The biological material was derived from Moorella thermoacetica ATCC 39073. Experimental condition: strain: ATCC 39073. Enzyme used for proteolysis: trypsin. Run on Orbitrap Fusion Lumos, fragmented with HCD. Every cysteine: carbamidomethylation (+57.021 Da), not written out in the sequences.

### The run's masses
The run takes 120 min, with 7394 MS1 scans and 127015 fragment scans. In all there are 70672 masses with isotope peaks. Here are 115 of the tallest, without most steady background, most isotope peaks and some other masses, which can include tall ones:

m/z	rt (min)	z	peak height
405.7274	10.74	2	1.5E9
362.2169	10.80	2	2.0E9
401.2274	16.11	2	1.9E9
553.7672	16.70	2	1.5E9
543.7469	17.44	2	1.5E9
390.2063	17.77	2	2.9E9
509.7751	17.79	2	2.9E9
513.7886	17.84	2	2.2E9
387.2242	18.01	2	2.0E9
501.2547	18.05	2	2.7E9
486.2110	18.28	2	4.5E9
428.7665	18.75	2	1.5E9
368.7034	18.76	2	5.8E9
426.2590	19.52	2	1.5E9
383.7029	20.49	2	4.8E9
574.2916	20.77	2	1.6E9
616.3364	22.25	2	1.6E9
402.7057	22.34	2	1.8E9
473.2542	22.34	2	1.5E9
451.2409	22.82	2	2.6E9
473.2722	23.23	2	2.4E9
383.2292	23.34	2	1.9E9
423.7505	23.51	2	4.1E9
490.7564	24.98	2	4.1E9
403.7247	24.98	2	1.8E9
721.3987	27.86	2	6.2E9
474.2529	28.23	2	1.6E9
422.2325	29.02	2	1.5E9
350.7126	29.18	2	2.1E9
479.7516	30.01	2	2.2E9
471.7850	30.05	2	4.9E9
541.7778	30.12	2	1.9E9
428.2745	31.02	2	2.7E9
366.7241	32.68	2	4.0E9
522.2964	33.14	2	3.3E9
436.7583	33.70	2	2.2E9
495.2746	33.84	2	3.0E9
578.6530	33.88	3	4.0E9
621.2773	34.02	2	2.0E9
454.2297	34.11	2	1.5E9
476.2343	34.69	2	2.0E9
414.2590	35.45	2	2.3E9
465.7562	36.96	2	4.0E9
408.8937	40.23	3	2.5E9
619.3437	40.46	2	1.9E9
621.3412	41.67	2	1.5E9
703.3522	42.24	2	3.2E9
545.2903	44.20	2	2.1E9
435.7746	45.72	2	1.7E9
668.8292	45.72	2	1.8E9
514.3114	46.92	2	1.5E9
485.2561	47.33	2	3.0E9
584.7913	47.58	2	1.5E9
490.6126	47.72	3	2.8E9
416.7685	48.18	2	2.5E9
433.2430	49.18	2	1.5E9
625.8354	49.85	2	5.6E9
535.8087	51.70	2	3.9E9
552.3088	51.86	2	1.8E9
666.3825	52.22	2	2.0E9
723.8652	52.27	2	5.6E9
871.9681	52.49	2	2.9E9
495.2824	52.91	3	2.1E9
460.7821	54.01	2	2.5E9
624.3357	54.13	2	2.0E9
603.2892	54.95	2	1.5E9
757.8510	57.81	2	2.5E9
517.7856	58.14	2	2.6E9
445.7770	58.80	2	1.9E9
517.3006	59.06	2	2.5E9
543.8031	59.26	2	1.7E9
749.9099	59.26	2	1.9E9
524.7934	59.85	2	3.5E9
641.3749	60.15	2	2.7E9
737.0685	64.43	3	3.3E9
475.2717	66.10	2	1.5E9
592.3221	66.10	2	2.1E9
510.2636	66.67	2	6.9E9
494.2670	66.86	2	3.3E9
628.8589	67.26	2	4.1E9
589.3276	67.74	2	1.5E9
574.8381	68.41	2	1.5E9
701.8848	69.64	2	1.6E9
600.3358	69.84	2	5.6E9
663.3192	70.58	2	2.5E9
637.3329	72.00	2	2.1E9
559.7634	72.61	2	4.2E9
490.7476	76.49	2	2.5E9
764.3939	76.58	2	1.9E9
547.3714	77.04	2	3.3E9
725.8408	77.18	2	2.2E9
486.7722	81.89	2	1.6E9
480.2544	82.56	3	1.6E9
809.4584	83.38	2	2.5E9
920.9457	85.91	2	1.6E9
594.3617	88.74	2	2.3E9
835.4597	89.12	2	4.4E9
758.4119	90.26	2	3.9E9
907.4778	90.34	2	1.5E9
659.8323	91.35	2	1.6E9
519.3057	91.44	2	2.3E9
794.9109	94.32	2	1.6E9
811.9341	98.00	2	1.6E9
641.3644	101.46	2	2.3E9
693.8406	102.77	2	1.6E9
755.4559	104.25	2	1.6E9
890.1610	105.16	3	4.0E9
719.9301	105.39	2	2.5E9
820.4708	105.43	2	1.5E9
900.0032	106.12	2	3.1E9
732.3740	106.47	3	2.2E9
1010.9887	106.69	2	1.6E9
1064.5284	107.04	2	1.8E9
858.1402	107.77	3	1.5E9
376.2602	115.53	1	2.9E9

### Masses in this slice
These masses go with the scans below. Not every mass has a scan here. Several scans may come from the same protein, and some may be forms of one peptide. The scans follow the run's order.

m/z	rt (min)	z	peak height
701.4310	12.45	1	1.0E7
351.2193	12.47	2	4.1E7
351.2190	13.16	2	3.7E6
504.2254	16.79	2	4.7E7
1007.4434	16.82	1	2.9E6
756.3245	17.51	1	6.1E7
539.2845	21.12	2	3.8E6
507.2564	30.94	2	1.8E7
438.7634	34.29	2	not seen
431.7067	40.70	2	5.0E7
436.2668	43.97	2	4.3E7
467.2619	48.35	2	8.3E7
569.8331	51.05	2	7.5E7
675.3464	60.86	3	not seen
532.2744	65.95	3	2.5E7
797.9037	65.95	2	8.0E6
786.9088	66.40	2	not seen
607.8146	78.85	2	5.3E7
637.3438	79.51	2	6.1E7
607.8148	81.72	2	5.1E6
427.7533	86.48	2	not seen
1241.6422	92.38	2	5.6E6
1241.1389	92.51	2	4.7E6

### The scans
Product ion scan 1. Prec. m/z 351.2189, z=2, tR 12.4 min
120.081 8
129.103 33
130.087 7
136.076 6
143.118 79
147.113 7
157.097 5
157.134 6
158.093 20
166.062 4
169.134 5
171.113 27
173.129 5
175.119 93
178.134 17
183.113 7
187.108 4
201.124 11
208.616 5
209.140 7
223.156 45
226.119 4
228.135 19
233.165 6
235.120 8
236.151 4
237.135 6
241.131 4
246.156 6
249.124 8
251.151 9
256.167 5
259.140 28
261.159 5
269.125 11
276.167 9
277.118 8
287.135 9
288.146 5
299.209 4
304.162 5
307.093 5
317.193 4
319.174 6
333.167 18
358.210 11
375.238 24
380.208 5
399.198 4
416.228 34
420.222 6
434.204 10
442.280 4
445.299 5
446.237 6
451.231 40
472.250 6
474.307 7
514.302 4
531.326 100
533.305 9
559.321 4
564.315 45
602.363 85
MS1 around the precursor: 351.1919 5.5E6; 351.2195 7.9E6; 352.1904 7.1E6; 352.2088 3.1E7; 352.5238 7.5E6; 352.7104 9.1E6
Assignment: VAGVVTR [confident, 99%]
From: FAD dependent oxidoreductase (Moth_2310, Q2RG42)
Annotation:
m/z 129.103: internal-GV-CO
m/z 143.118: a2
m/z 157.097: internal-GV
m/z 158.093: y1-NH3
m/z 171.113: b2
m/z 173.129: internal-VT-CO
m/z 175.119: y1
m/z 183.113: internal-VT-H2O
m/z 201.124: internal-VT
m/z 228.135: b3
m/z 256.167: internal-GVV
m/z 259.140: y2-NH3
m/z 276.167: y2
m/z 358.210: y3-NH3
m/z 375.238: y3
m/z 474.307: y4
m/z 514.302: y5-NH3
m/z 531.326: y5
m/z 602.363: y6

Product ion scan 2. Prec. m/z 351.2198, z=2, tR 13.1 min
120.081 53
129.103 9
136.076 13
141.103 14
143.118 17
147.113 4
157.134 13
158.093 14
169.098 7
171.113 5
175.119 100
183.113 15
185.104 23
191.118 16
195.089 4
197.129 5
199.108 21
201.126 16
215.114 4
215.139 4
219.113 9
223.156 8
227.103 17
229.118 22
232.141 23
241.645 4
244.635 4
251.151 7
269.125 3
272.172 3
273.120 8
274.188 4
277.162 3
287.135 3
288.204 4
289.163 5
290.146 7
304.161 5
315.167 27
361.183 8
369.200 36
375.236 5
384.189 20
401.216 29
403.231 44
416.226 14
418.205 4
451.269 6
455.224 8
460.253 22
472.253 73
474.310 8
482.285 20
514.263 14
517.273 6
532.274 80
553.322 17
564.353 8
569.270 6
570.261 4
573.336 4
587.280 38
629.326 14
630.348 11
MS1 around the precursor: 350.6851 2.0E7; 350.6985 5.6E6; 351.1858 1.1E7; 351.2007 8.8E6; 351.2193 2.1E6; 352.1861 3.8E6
Same precursor as scan 1. The peaks in common include that scan's b2, y1, y3 and y4.
Assignment: VAGVVTR [probable, 90%]
From: FAD dependent oxidoreductase (Moth_2310, Q2RG42)
Annotation:
m/z 143.118: a2
m/z 158.093: y1-NH3
m/z 171.113: b2
m/z 175.119: y1
m/z 375.236: y3
m/z 474.310: y4

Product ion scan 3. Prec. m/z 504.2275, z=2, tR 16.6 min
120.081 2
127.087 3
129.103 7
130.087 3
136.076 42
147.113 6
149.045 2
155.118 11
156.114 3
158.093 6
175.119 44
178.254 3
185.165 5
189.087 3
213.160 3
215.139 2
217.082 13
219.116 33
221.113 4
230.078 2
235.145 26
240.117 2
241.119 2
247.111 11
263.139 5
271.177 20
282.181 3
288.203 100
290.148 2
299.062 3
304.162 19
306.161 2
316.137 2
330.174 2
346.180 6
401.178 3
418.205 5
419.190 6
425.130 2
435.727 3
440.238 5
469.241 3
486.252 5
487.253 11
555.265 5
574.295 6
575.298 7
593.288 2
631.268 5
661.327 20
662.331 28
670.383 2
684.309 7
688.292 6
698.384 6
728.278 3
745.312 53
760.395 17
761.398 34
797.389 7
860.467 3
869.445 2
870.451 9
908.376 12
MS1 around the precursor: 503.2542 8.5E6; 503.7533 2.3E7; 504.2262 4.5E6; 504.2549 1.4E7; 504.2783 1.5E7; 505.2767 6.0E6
Assignment: VYGGPDDER [confident, 99%]
From: FAD dependent oxidoreductase (Moth_2310, Q2RG42)
Annotation:
m/z 136.076: immonium Y
m/z 158.093: y1-NH3
m/z 175.119: y1
m/z 235.145: a2
m/z 263.139: b2
m/z 304.162: y2
m/z 316.137: y5++
m/z 401.178: y3-H2O
m/z 419.190: y3
m/z 631.268: y5
m/z 688.292: y6
m/z 728.278: y7-NH3
m/z 745.312: y7
m/z 908.376: y8
Probably mixed in: M[+15.9949]VVSGVAGDR (2+, m/z 503.75): b2 247.111, y2 290.148, b3 346.180, y4 418.205, y6 574.295, y7 661.327, y8 760.395

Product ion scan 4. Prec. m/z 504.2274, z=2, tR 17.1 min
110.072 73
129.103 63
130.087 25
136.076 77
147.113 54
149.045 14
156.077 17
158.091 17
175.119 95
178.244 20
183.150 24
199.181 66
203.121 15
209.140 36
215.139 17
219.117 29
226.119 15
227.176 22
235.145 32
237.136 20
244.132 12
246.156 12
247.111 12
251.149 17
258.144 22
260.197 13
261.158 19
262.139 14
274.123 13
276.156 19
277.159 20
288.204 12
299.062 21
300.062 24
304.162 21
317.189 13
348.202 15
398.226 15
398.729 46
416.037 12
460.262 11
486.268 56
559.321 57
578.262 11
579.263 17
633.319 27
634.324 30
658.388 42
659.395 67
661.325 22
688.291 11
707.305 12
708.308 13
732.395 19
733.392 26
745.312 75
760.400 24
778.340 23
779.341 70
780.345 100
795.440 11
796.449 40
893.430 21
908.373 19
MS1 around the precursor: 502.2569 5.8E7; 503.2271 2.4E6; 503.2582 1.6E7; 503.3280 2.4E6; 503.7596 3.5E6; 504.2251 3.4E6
Same precursor as scan 3. Shared peaks include that scan's y1, y2, y6, y7 and y8.
Assignment: VYGGPDDER [confident, 99%]
From: FAD dependent oxidoreductase (Moth_2310, Q2RG42)
Annotation:
m/z 136.076: immonium Y
m/z 158.091: y1-NH3
m/z 175.119: y1
m/z 235.145: a2
m/z 304.162: y2
m/z 688.291: y6
m/z 745.312: y7
m/z 908.373: y8

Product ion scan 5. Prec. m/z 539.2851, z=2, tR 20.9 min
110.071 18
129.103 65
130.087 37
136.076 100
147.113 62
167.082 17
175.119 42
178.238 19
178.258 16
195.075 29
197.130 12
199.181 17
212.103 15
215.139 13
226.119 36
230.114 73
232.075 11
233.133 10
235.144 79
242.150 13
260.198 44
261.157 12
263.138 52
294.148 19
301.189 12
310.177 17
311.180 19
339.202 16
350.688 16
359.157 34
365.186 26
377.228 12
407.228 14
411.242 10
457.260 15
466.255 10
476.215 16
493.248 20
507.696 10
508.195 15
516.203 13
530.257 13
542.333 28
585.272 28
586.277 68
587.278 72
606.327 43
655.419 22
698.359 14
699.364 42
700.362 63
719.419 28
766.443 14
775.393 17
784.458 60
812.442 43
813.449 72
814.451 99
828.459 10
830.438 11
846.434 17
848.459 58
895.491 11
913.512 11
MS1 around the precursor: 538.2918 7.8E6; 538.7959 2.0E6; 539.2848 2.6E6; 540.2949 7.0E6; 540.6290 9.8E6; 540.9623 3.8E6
Assignment: TQEILQAM[+15.9949]K [confident, 99%]
From: FAD dependent oxidoreductase (Moth_2310, Q2RG42)
Annotation:
m/z 129.103: y1-H2O
m/z 130.087: y1-NH3
m/z 147.113: y1
m/z 212.103: b2-H2O
m/z 230.114: b2
m/z 294.148: y2
m/z 301.189: y3-CH4SO
m/z 359.157: b3
m/z 365.186: y3
m/z 476.215: y4-NH3
m/z 493.248: y4
m/z 542.333: y5-CH4SO
m/z 606.327: y5
m/z 655.419: y6-CH4SO
m/z 719.419: y6
m/z 784.458: y7-CH4SO
m/z 830.438: y7-H2O
m/z 848.459: y7

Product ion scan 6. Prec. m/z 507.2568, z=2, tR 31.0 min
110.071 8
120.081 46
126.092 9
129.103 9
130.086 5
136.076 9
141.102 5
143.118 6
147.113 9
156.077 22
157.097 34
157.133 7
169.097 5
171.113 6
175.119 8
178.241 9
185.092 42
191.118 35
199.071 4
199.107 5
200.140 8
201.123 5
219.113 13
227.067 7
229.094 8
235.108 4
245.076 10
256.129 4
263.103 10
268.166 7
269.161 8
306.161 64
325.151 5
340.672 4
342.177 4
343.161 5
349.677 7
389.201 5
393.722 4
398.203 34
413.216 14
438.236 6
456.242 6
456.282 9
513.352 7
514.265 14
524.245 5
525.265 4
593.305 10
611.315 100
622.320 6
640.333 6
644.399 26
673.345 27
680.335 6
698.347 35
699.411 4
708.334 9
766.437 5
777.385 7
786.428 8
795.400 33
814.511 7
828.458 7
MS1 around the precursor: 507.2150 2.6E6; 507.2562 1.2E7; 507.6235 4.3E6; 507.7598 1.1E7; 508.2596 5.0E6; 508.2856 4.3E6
Assignment: none found

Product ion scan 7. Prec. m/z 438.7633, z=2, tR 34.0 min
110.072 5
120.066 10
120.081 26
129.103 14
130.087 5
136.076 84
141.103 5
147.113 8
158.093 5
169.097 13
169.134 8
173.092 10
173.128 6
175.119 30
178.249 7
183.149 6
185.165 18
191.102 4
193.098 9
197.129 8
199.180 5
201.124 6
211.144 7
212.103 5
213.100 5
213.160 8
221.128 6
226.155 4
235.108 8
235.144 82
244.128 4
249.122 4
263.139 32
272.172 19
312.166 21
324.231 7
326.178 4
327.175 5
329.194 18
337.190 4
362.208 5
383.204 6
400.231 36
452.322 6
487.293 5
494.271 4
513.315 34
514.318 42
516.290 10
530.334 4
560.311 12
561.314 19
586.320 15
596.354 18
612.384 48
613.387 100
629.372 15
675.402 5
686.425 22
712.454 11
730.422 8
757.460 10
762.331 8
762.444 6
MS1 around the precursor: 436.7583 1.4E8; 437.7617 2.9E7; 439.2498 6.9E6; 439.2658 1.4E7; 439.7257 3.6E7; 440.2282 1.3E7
Assignment: YVVLAPGR picked at isotope +2 [confident, 99%]
From: FAD dependent oxidoreductase (Moth_2310, Q2RG42)
Annotation:
m/z 136.076: immonium Y
m/z 141.103: internal-AP-CO
m/z 158.093: y1-NH3
m/z 169.097: internal-AP
m/z 175.119: y1
m/z 185.165: internal-VL-CO
m/z 213.160: internal-VL
m/z 235.144: a2
m/z 263.139: b2
m/z 312.166: y3-NH3
m/z 329.194: y3
m/z 362.208: b3
m/z 383.204: y4-NH3
m/z 400.231: y4
m/z 513.315: y5
m/z 514.318: y5 13C
m/z 612.384: y6
m/z 613.387: y6 13C

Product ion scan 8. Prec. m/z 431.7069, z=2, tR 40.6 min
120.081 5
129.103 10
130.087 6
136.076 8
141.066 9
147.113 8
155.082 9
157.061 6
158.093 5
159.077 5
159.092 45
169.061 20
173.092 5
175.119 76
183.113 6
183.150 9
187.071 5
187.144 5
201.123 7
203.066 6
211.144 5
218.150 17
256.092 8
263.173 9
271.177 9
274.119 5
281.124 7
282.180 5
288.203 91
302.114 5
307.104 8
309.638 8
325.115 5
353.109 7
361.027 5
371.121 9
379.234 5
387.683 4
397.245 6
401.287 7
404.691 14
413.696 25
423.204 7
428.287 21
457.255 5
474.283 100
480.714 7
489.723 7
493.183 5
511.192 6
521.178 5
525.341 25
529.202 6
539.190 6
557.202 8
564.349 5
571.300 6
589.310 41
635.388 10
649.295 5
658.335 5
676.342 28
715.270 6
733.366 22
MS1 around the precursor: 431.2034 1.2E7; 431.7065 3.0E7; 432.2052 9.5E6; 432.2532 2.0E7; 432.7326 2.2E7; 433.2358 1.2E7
Assignment: EGSDWLR [confident, 99%]
From: FAD dependent oxidoreductase (Moth_2310, Q2RG42)
Annotation:
m/z 158.093: y1-NH3
m/z 159.077: a2
m/z 159.092: immonium W
m/z 169.061: b2-H2O
m/z 175.119: y1
m/z 187.071: b2
m/z 203.066: internal-SD
m/z 256.092: b3-H2O
m/z 271.177: y2-NH3
m/z 274.119: internal-DW-CO
m/z 288.203: y2
m/z 302.114: internal-DW
m/z 371.121: b4-H2O
m/z 457.255: y3-NH3
m/z 474.283: y3
m/z 557.202: b5-H2O
m/z 571.300: y4-H2O
m/z 589.310: y4
m/z 658.335: y5-H2O
m/z 676.342: y5
m/z 733.366: y6

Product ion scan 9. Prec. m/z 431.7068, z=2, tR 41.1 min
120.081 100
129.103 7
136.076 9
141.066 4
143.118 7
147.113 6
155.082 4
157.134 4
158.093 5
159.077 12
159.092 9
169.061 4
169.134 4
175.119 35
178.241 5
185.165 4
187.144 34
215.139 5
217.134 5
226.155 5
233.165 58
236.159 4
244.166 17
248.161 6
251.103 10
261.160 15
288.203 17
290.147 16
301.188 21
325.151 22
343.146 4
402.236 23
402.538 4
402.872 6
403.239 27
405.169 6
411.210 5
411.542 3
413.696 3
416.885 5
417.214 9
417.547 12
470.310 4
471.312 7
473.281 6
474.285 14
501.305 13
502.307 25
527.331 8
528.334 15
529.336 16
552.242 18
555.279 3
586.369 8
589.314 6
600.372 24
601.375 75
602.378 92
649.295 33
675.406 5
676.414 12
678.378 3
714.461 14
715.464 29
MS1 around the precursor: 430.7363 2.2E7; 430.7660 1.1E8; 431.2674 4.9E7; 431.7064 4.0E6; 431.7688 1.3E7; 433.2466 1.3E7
Same precursor as scan 8. The peaks in common include that scan's y1, y2, y3 and y4.
Assignment: EGSDWLR [probable, 90%]
From: FAD dependent oxidoreductase (Moth_2310, Q2RG42)
Annotation:
m/z 158.093: y1-NH3
m/z 159.077: a2
m/z 159.092: immonium W
m/z 169.061: b2-H2O
m/z 175.119: y1
m/z 288.203: y2
m/z 474.285: y3
m/z 589.314: y4

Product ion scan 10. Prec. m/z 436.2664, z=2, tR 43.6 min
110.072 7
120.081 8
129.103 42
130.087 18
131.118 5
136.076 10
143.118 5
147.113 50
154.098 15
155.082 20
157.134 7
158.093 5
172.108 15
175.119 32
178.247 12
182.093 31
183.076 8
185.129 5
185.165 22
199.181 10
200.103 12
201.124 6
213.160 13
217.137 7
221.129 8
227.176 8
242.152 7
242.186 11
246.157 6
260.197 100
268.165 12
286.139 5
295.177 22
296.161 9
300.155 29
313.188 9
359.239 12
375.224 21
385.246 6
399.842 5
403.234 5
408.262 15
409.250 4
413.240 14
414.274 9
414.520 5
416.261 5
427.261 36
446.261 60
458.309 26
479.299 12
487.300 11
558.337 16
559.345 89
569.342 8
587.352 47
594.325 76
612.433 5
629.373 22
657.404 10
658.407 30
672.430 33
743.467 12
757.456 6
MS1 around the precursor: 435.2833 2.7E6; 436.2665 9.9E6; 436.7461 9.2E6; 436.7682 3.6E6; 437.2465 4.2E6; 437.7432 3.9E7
Assignment: QAILADLK [confident, 99%]
From: FAD dependent oxidoreductase (Moth_2310, Q2RG42)
Annotation:
m/z 129.103: y1-H2O
m/z 130.087: y1-NH3
m/z 147.113: y1
m/z 157.134: internal-AI-CO
m/z 172.108: a2
m/z 182.093: b2-H2O
m/z 183.076: b2-NH3
m/z 185.129: internal-AI
m/z 199.181: internal-IL-CO
m/z 200.103: b2
m/z 227.176: internal-IL
m/z 242.186: y2-H2O
m/z 260.197: y2
m/z 295.177: b3-H2O
m/z 296.161: b3-NH3
m/z 300.155: internal-LAD
m/z 313.188: b3
m/z 375.224: y3
m/z 408.262: b4-H2O
m/z 413.240: internal-ILAD
m/z 427.261: p-H2O++
m/z 446.261: y4
m/z 479.299: b5-H2O
m/z 559.345: y5
m/z 594.325: b6-H2O
m/z 672.430: y6
m/z 743.467: y7
Probably mixed in: DGLEVIAR (2+, m/z 436.75): y1 175.119, y2 246.157, b3 286.139, y3 359.239, y4 458.309, y5 587.352, y7 757.456

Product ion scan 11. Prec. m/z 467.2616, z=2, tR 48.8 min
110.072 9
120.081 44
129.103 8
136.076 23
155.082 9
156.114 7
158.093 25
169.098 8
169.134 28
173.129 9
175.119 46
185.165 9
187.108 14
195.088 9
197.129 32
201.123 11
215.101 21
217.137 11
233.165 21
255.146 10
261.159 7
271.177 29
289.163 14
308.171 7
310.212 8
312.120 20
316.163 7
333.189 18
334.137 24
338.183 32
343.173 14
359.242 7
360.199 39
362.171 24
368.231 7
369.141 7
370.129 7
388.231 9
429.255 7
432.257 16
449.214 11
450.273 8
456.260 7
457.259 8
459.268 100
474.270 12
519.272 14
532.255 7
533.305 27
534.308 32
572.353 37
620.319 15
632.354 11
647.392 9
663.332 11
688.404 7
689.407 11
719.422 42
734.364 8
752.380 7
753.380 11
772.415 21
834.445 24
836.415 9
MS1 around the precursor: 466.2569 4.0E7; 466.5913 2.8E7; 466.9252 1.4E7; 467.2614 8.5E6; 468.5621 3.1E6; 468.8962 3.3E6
Assignment: VDFIVAGGR [confident, 99%]
From: D-alanine--D-alanine ligase (ddl, Q2RJD5)
Annotation:
m/z 120.081: immonium F
m/z 158.093: y1-NH3
m/z 175.119: y1
m/z 187.108: a2
m/z 215.101: b2
m/z 233.165: internal-FI-CO
m/z 261.159: internal-FI
m/z 289.163: y3
m/z 343.173: y4-NH3
m/z 360.199: y4
m/z 362.171: b3
m/z 459.268: y5
m/z 572.353: y6
m/z 719.422: y7
m/z 834.445: y8
Probably mixed in: HGLIDGSALTVTGR (3+, m/z 466.26): b2 195.088, b3 308.171, y3 333.189, y4 432.257, y5 533.305

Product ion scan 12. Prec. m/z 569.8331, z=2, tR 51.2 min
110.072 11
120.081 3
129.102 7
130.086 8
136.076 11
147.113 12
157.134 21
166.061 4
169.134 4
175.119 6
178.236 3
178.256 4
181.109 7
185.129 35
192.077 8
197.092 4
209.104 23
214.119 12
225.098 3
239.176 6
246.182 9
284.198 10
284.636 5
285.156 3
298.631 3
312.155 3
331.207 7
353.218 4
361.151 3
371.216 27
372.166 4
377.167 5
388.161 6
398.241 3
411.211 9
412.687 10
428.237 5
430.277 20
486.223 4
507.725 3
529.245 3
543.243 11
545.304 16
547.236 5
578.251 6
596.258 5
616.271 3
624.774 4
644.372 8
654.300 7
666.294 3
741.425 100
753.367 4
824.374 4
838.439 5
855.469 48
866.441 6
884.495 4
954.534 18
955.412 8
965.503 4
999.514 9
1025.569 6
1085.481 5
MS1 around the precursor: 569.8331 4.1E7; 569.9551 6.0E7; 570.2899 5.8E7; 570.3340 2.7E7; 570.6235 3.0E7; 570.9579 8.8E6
Assignment: LAVNPVDVGVR [confident, 99%]
From: FAD dependent oxidoreductase (Moth_2310, Q2RG42)
Annotation:
m/z 157.134: a2
m/z 175.119: y1
m/z 185.129: b2
m/z 214.119: internal-VN
m/z 284.198: b3
m/z 285.156: internal-AVN
m/z 312.155: internal-PVD
m/z 331.207: y3
m/z 371.216: y7++
m/z 398.241: b4
m/z 428.237: y8++
m/z 430.277: y4
m/z 545.304: y5
m/z 644.372: y6
m/z 741.425: y7
m/z 838.439: y8-NH3
m/z 855.469: y8
m/z 954.534: y9
m/z 1025.569: y10
Probably mixed in: AHYSHIDFNYTIVK (3+, m/z 569.96): y1 147.113, b2 209.104, y2 246.182, b3 372.166, b5 596.258, b7 824.374, y8 999.514, b9 1085.481

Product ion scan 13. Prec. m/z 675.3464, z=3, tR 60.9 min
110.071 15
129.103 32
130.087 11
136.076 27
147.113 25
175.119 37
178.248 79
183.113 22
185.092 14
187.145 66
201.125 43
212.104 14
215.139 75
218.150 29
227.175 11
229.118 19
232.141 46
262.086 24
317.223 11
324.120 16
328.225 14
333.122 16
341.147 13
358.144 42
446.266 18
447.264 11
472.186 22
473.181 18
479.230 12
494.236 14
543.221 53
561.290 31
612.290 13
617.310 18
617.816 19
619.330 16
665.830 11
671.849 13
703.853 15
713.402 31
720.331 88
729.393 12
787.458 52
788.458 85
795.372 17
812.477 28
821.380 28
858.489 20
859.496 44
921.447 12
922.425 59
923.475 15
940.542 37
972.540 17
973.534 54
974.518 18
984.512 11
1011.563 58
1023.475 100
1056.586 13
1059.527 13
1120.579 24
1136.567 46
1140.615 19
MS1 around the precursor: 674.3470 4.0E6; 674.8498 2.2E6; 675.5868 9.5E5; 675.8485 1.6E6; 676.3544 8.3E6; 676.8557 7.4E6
Assignment: unknown

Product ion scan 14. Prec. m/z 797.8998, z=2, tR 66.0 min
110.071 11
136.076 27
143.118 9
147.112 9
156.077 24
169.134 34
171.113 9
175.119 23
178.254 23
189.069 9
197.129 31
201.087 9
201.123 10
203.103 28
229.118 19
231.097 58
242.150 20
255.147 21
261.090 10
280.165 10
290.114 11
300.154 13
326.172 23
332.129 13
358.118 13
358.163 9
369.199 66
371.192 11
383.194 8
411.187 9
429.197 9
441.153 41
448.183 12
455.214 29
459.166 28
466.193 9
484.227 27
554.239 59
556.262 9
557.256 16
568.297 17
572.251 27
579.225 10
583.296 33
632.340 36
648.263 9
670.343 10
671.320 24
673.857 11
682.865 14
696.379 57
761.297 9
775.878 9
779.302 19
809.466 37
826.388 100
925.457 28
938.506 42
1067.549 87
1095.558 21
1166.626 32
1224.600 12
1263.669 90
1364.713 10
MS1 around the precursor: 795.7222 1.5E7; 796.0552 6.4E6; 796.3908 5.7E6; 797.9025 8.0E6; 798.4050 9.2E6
Assignment: TETPVEEILVDGHR [probable, 90%]
From: FAD dependent oxidoreductase (Moth_2310, Q2RG42)
Annotation:
m/z 110.071: immonium H
m/z 169.134: internal-PV-CO
m/z 175.119: y1
m/z 197.129: internal-PV
m/z 201.123: internal-VE-CO
m/z 203.103: a2
m/z 229.118: internal-VE
m/z 231.097: b2
m/z 326.172: internal-PVE
m/z 358.163: internal-VEE
m/z 369.199: y3
m/z 411.187: b4-H2O
m/z 429.197: b4
m/z 455.214: internal-PVEE
m/z 484.227: y4
m/z 568.297: internal-PVEEI
m/z 583.296: y5
m/z 632.340: y11++
m/z 673.857: y12-H2O++
m/z 682.865: y12++
m/z 696.379: y6
m/z 809.466: y7
m/z 938.506: y8
m/z 1067.549: y9
m/z 1166.626: y10
m/z 1263.669: y11
m/z 1364.713: y12

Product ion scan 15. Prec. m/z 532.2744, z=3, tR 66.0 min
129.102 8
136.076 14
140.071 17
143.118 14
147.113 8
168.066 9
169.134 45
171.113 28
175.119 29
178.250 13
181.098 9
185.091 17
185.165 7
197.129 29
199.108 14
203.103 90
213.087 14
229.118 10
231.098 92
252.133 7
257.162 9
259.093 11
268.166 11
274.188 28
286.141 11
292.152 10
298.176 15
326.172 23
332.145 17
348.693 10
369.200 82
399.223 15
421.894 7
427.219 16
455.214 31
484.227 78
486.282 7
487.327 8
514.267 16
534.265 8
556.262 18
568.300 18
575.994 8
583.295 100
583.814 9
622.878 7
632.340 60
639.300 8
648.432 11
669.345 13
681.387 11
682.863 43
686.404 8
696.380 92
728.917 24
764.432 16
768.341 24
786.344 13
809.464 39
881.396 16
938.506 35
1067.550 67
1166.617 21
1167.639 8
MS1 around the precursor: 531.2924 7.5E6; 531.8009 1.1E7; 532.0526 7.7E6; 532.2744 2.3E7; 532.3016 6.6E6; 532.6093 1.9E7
The same neutral mass as scan 14, in a different charge state and at about the same time. The peaks in common include that scan's y5, y6, y7, y8, y9, y10, y11++ and y12++.
Assignment: TETPVEEILVDGHR [confident, 99%]
From: FAD dependent oxidoreductase (Moth_2310, Q2RG42)
Annotation:
m/z 169.134: internal-PV-CO
m/z 171.113: internal-TP-CO
m/z 175.119: y1
m/z 181.098: internal-TP-H2O
m/z 197.129: internal-PV
m/z 199.108: internal-TP
m/z 203.103: a2
m/z 213.087: b2-H2O
m/z 229.118: internal-VE
m/z 231.098: b2
m/z 259.093: internal-EE
m/z 292.152: y5++
m/z 298.176: internal-TPV
m/z 326.172: internal-PVE
m/z 332.145: b3
m/z 348.693: y6++
m/z 369.200: y3
m/z 421.894: y11+++
m/z 427.219: internal-ETPV
m/z 455.214: internal-PVEE
m/z 484.227: y4
m/z 568.300: internal-PVEEI
m/z 583.295: y5
m/z 583.814: y10++
m/z 632.340: y11++
m/z 639.300: b6-H2O
m/z 681.387: internal-PVEEIL
m/z 682.863: y12++
m/z 696.380: y6
m/z 768.341: b7-H2O
m/z 809.464: y7
m/z 938.506: y8
m/z 1067.550: y9
m/z 1166.617: y10

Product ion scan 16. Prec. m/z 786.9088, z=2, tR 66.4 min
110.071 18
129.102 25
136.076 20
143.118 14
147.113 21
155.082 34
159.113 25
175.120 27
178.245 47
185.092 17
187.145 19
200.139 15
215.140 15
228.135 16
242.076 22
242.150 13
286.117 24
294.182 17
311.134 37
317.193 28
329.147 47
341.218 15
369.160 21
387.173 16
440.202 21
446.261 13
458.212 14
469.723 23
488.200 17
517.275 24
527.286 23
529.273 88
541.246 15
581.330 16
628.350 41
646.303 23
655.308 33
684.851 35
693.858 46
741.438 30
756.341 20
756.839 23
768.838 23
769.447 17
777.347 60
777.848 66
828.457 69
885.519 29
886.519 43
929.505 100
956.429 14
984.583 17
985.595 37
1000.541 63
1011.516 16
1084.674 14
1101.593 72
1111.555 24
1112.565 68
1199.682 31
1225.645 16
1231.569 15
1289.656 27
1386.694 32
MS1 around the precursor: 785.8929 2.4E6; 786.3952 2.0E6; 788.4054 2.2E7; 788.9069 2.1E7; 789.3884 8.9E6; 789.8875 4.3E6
Assignment: SVPGMTATSLVPDAAR [confident, 99%]
From: D-alanine--D-alanine ligase (ddl, Q2RJD5)
Annotation:
m/z 159.113: a2
m/z 175.120: y1
m/z 317.193: y3
m/z 387.173: internal-PGMT
m/z 529.273: y5
m/z 628.350: y6
m/z 684.851: y14-H2O++
m/z 693.858: y14++
m/z 828.457: y8
m/z 929.505: y9
m/z 1000.541: y10
m/z 1101.593: y11
m/z 1289.656: y13
m/z 1386.694: y14

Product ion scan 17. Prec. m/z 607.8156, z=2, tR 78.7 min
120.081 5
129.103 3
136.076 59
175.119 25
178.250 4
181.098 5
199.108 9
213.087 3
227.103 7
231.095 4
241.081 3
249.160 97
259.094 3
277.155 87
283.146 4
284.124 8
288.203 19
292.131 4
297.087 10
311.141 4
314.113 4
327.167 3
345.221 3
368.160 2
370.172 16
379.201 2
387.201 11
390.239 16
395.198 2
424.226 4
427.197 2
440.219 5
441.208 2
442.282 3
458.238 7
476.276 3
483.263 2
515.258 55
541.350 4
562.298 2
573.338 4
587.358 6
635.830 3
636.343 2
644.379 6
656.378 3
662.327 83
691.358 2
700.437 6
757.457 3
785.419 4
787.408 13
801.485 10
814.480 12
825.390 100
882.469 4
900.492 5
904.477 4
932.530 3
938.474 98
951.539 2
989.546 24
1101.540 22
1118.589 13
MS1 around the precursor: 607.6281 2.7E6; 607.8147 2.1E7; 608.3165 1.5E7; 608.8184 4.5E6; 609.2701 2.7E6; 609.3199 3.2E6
Assignment: IYLYFGAPDR [confident, 99%]
From: FAD dependent oxidoreductase (Moth_2310, Q2RG42)
Annotation:
m/z 120.081: immonium F
m/z 136.076: immonium Y
m/z 175.119: y1
m/z 213.087: internal-PD
m/z 249.160: a2
m/z 277.155: b2
m/z 283.146: internal-YF-CO
m/z 284.124: internal-APD
m/z 311.141: internal-YF
m/z 368.160: internal-YFG
m/z 370.172: y3-NH3
m/z 387.201: y3
m/z 390.239: b3
m/z 424.226: internal-LYF
m/z 440.219: internal-YLY
m/z 441.208: y4-NH3
m/z 458.238: y4
m/z 515.258: y5
m/z 662.327: y6
m/z 825.390: y7
m/z 938.474: y8
m/z 1101.540: y9
Probably mixed in: EEYQFGDHGLAGLDLR (3+, m/z 607.29): b2 259.094, y2 288.203, y5 573.338, y6 644.379, y7 757.457, y8 814.480, y9 951.539

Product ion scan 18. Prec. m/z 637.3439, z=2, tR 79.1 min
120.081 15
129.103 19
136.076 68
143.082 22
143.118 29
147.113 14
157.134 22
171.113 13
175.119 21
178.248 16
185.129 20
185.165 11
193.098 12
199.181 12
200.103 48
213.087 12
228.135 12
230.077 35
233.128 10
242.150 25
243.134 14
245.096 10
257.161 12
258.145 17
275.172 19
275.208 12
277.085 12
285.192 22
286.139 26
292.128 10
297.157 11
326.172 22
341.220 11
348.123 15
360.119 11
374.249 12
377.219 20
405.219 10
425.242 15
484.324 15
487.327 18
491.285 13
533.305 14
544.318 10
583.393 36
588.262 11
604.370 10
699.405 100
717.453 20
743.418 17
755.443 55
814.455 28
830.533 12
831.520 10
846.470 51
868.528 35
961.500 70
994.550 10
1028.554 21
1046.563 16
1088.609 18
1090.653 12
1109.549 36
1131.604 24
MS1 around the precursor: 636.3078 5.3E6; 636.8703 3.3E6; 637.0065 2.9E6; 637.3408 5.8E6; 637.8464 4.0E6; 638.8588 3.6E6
Assignment: AAGLDFPDLVQK [confident, 99%]
From: D-alanine--D-alanine ligase (ddl, Q2RJD5)
Annotation:
m/z 120.081: immonium F
m/z 129.103: y1-H2O
m/z 143.082: b2
m/z 147.113: y1
m/z 200.103: b3
m/z 242.150: internal-AGL
m/z 257.161: y2-H2O
m/z 258.145: y2-NH3
m/z 275.172: y2
m/z 286.139: internal-GLD
m/z 326.172: internal-PDL
m/z 341.220: internal-LVQ
m/z 425.242: internal-PDLV
m/z 487.327: y4
m/z 699.405: y6
m/z 846.470: y7
m/z 961.500: y8
m/z 1131.604: y10
Probably mixed in: M[+15.9949]EAVLEEPYILITDKK (3+, m/z 636.67): y2 275.208, b2 277.085, b3 348.123, y4 491.285, y5 604.370, y6 717.453, y7 830.533, y9 1090.653

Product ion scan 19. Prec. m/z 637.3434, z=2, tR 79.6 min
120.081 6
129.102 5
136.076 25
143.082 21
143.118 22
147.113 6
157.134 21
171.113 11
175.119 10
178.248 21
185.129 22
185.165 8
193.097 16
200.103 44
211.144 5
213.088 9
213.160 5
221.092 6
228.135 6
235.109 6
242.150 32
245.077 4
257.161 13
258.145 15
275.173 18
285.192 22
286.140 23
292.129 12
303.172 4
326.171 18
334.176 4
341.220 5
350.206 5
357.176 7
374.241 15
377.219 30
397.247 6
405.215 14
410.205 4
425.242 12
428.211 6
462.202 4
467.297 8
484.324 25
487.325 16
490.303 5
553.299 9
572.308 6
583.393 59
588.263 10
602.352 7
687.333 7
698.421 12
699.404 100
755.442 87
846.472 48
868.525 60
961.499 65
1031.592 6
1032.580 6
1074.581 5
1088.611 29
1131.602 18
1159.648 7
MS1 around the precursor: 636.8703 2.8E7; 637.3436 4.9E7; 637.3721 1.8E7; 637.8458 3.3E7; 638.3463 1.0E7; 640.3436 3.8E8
The same precursor as scan 18 and at about the same time. Shared peaks include scan 18's b3, y1, y2, y4, y6, y7, y8 and y10.
Assignment: AAGLDFPDLVQK [confident, 99%]
From: D-alanine--D-alanine ligase (ddl, Q2RJD5)
Annotation:
m/z 120.081: immonium F
m/z 129.102: y1-H2O
m/z 143.082: b2
m/z 147.113: y1
m/z 200.103: b3
m/z 257.161: y2-H2O
m/z 258.145: y2-NH3
m/z 275.173: y2
m/z 286.140: internal-GLD
m/z 326.171: internal-PDL
m/z 341.220: internal-LVQ
m/z 350.206: y6++
m/z 357.176: internal-AGLD
m/z 374.241: y3
m/z 410.205: b5-H2O
m/z 425.242: internal-PDLV
m/z 428.211: b5
m/z 487.325: y4
m/z 553.299: internal-PDLVQ
m/z 602.352: y5
m/z 699.404: y6
m/z 846.472: y7
m/z 961.499: y8
m/z 1074.581: y9
m/z 1131.602: y10
Probably mixed in: LAGYLGDVPLVR (2+, m/z 636.87): y1 175.119, b2 185.129, b3 242.150, b4 405.215, y4 484.324, y5 583.393, y6 698.421, y7 755.442, y8 868.525, y9 1031.592, y10 1088.611, y11 1159.648

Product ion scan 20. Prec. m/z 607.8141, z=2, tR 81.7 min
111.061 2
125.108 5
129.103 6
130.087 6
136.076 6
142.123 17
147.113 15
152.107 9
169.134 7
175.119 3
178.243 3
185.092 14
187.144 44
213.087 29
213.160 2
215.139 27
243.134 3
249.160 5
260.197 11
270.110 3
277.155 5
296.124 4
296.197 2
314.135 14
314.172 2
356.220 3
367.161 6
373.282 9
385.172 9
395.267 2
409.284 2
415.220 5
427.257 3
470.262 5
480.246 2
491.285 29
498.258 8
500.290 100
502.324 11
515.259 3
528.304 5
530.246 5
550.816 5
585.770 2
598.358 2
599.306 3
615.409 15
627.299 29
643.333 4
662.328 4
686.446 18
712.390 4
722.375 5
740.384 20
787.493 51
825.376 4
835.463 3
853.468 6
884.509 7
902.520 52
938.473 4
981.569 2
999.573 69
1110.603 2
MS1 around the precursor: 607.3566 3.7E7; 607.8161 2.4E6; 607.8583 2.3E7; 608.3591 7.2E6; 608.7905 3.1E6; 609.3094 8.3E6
The same precursor as scan 17, but 3 min later. Recurring here: scan 17's b2, y1, y5, y6 and y8.
Assignment: IYLYFGAPDR [probable, 90%]
From: FAD dependent oxidoreductase (Moth_2310, Q2RG42)
Annotation:
m/z 136.076: immonium Y
m/z 175.119: y1
m/z 249.160: a2
m/z 277.155: b2
m/z 515.259: y5
m/z 599.306: p-NH3++
m/z 662.328: y6
m/z 938.473: y8
Probably mixed in: LTPDTALEILK (2+, m/z 607.36): y1 147.113, b2 215.139, y2 260.197, y3 373.282, y4 502.324, y5 615.409, y6 686.446, b7 712.390, y7 787.493, y8 902.520, y9 999.573

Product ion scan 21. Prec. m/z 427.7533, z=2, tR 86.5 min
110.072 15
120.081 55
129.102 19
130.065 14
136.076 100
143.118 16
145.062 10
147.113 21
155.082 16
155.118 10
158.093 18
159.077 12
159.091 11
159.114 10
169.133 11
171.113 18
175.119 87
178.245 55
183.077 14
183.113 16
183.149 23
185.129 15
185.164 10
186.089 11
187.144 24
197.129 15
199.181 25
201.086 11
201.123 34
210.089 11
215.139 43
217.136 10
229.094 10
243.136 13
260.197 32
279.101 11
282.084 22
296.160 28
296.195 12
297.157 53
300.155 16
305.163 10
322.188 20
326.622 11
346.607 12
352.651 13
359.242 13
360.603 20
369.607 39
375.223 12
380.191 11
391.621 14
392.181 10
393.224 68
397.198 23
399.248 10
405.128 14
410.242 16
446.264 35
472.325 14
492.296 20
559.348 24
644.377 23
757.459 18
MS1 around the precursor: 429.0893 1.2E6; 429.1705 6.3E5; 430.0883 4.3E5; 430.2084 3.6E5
Compared with scan 10, this peptide measures about 17.03 Da lighter. Recurring here: scan 10's y1, y2, y3, y4 and y5. Shifted by that mass: that scan's b2 to 183.077, b3 to 296.160.
Assignment: [-17.0265]-QAILADLK [probable, 90%]
From: FAD dependent oxidoreductase (Moth_2310, Q2RG42)
Annotation:
m/z 129.102: y1-H2O
m/z 147.113: y1
m/z 155.082: a2
m/z 183.077: b2
m/z 260.197: y2
m/z 296.160: b3
m/z 375.223: y3
m/z 446.264: y4
m/z 559.348: y5

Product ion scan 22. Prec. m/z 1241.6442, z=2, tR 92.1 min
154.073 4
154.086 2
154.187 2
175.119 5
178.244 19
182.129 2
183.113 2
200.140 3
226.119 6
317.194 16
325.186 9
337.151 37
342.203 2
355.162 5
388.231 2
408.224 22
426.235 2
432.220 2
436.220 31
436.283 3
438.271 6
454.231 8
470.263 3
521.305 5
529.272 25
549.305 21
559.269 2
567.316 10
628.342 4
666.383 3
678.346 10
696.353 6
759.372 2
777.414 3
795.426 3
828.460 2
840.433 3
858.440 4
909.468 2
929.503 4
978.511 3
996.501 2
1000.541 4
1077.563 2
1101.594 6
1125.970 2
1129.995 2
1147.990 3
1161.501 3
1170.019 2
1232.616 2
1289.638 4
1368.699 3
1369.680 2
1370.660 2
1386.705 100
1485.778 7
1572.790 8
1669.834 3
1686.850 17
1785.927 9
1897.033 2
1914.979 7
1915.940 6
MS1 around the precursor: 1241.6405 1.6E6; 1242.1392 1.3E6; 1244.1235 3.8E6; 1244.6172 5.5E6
Assignment: EPQVIEVNSVPGMTATSLVPDAAR picked at isotope +1 [confident, 99%]
From: D-alanine--D-alanine ligase (ddl, Q2RJD5)
Annotation:
m/z 175.119: y1
m/z 226.119: internal-PQ
m/z 317.194: y3
m/z 325.186: internal-PQV
m/z 337.151: b3-H2O
m/z 342.203: internal-VIE
m/z 355.162: b3
m/z 426.235: a4
m/z 432.220: y4
m/z 436.220: b4-H2O
m/z 438.271: internal-PQVI
m/z 454.231: b4
m/z 470.263: internal-QVIE
m/z 529.272: y5
m/z 549.305: b5-H2O
m/z 567.316: b5
m/z 628.342: y6
m/z 666.383: internal-PQVIEV
m/z 678.346: b6-H2O
m/z 696.353: b6
m/z 777.414: b7-H2O
m/z 795.426: b7
m/z 828.460: y8
m/z 909.468: b8
m/z 929.503: y9
m/z 996.501: b9
m/z 1000.541: y10
m/z 1077.563: b10-H2O
m/z 1101.594: y11
m/z 1232.616: y12
m/z 1289.638: y13
m/z 1368.699: y14-H2O
m/z 1369.680: y14-NH3
m/z 1386.705: y14
m/z 1485.778: y15
m/z 1572.790: y16
m/z 1669.834: y17-NH3
m/z 1686.850: y17
m/z 1785.927: y18
m/z 1914.979: y19

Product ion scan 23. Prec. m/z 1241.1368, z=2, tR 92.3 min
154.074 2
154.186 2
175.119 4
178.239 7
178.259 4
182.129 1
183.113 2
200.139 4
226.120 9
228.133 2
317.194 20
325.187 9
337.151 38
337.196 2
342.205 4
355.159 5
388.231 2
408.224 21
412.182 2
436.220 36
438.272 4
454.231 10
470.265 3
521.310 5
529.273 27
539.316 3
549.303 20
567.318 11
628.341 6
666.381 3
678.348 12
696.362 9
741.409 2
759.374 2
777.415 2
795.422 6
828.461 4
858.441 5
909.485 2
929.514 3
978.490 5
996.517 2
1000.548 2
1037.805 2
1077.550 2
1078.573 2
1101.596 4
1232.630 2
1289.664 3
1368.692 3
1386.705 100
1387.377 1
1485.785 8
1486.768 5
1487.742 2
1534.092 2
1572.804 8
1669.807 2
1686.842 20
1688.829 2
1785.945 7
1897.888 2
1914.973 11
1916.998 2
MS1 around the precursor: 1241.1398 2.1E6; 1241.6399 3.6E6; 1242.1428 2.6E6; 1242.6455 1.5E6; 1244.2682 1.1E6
Compared with scan 16, this peptide measures about 908.46 Da heavier. The peaks in common include that scan's y5, y6, y8, y9, y10, y11, y13 and y14.
Assignment: EPQVIEVNSVPGMTATSLVPDAAR [confident, 99%]
From: D-alanine--D-alanine ligase (ddl, Q2RJD5)
Annotation:
m/z 175.119: y1
m/z 226.120: internal-PQ
m/z 317.194: y3
m/z 325.187: internal-PQV
m/z 337.151: b3-H2O
m/z 342.205: internal-VIE
m/z 355.159: b3
m/z 436.220: b4-H2O
m/z 438.272: internal-PQVI
m/z 454.231: b4
m/z 470.265: internal-QVIE
m/z 529.273: y5
m/z 549.303: b5-H2O
m/z 567.318: b5
m/z 628.341: y6
m/z 666.381: internal-PQVIEV
m/z 678.348: b6-H2O
m/z 696.362: b6
m/z 777.415: b7-H2O
m/z 795.422: b7
m/z 828.461: y8
m/z 909.485: b8
m/z 929.514: y9
m/z 978.490: b9-H2O
m/z 996.517: b9
m/z 1000.548: y10
m/z 1077.550: b10-H2O
m/z 1101.596: y11
m/z 1232.630: y12
m/z 1289.664: y13
m/z 1368.692: y14-H2O
m/z 1386.705: y14
m/z 1485.785: y15
m/z 1572.804: y16
m/z 1669.807: y17-NH3
m/z 1686.842: y17
m/z 1785.945: y18
m/z 1914.973: y19

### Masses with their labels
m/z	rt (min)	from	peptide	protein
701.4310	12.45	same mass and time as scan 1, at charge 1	VAGVVTR	FAD dependent oxidoreductase (Q2RG42)
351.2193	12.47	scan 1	VAGVVTR	FAD dependent oxidoreductase (Q2RG42)
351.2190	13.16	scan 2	VAGVVTR	FAD dependent oxidoreductase (Q2RG42)
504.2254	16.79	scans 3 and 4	VYGGPDDER	FAD dependent oxidoreductase (Q2RG42)
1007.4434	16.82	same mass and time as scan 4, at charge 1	VYGGPDDER	FAD dependent oxidoreductase (Q2RG42)
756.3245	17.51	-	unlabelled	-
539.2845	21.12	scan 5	TQEILQAM[+15.9949]K	FAD dependent oxidoreductase (Q2RG42)
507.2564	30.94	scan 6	unlabelled	-
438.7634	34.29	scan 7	YVVLAPGR picked at isotope +2	FAD dependent oxidoreductase (Q2RG42)
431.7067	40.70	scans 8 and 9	EGSDWLR	FAD dependent oxidoreductase (Q2RG42)
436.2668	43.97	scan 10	QAILADLK	FAD dependent oxidoreductase (Q2RG42)
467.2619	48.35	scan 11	VDFIVAGGR	ddl
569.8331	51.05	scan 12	LAVNPVDVGVR	FAD dependent oxidoreductase (Q2RG42)
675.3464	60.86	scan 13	unlabelled	-
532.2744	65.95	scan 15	TETPVEEILVDGHR	FAD dependent oxidoreductase (Q2RG42)
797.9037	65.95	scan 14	TETPVEEILVDGHR	FAD dependent oxidoreductase (Q2RG42)
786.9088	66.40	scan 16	SVPGMTATSLVPDAAR	ddl
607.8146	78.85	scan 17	IYLYFGAPDR	FAD dependent oxidoreductase (Q2RG42)
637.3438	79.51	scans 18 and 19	AAGLDFPDLVQK	ddl
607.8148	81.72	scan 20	IYLYFGAPDR	FAD dependent oxidoreductase (Q2RG42)
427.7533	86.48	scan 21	[-17.0265]-QAILADLK	FAD dependent oxidoreductase (Q2RG42)
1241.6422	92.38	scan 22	EPQVIEVNSVPGMTATSLVPDAAR picked at isotope +1	ddl
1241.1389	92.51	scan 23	EPQVIEVNSVPGMTATSLVPDAAR	ddl

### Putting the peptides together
- Scans 1, 2, 3, 4, 5, 7, 8, 9, 10, 12, 14, 15, 17, 20 and 21: 9 peptides of FAD dependent oxidoreductase (Moth_2310, Q2RG42). These scans cover residues 107-125, 132-139, 153-161, 173-193, 202-216 and 226-236 of its 466 residues.
- Scans 11, 16, 18, 19, 22 and 23: 4 peptides of D-alanine--D-alanine ligase (ddl, Q2RJD5). These scans cover residues 257-301 of its 309 residues.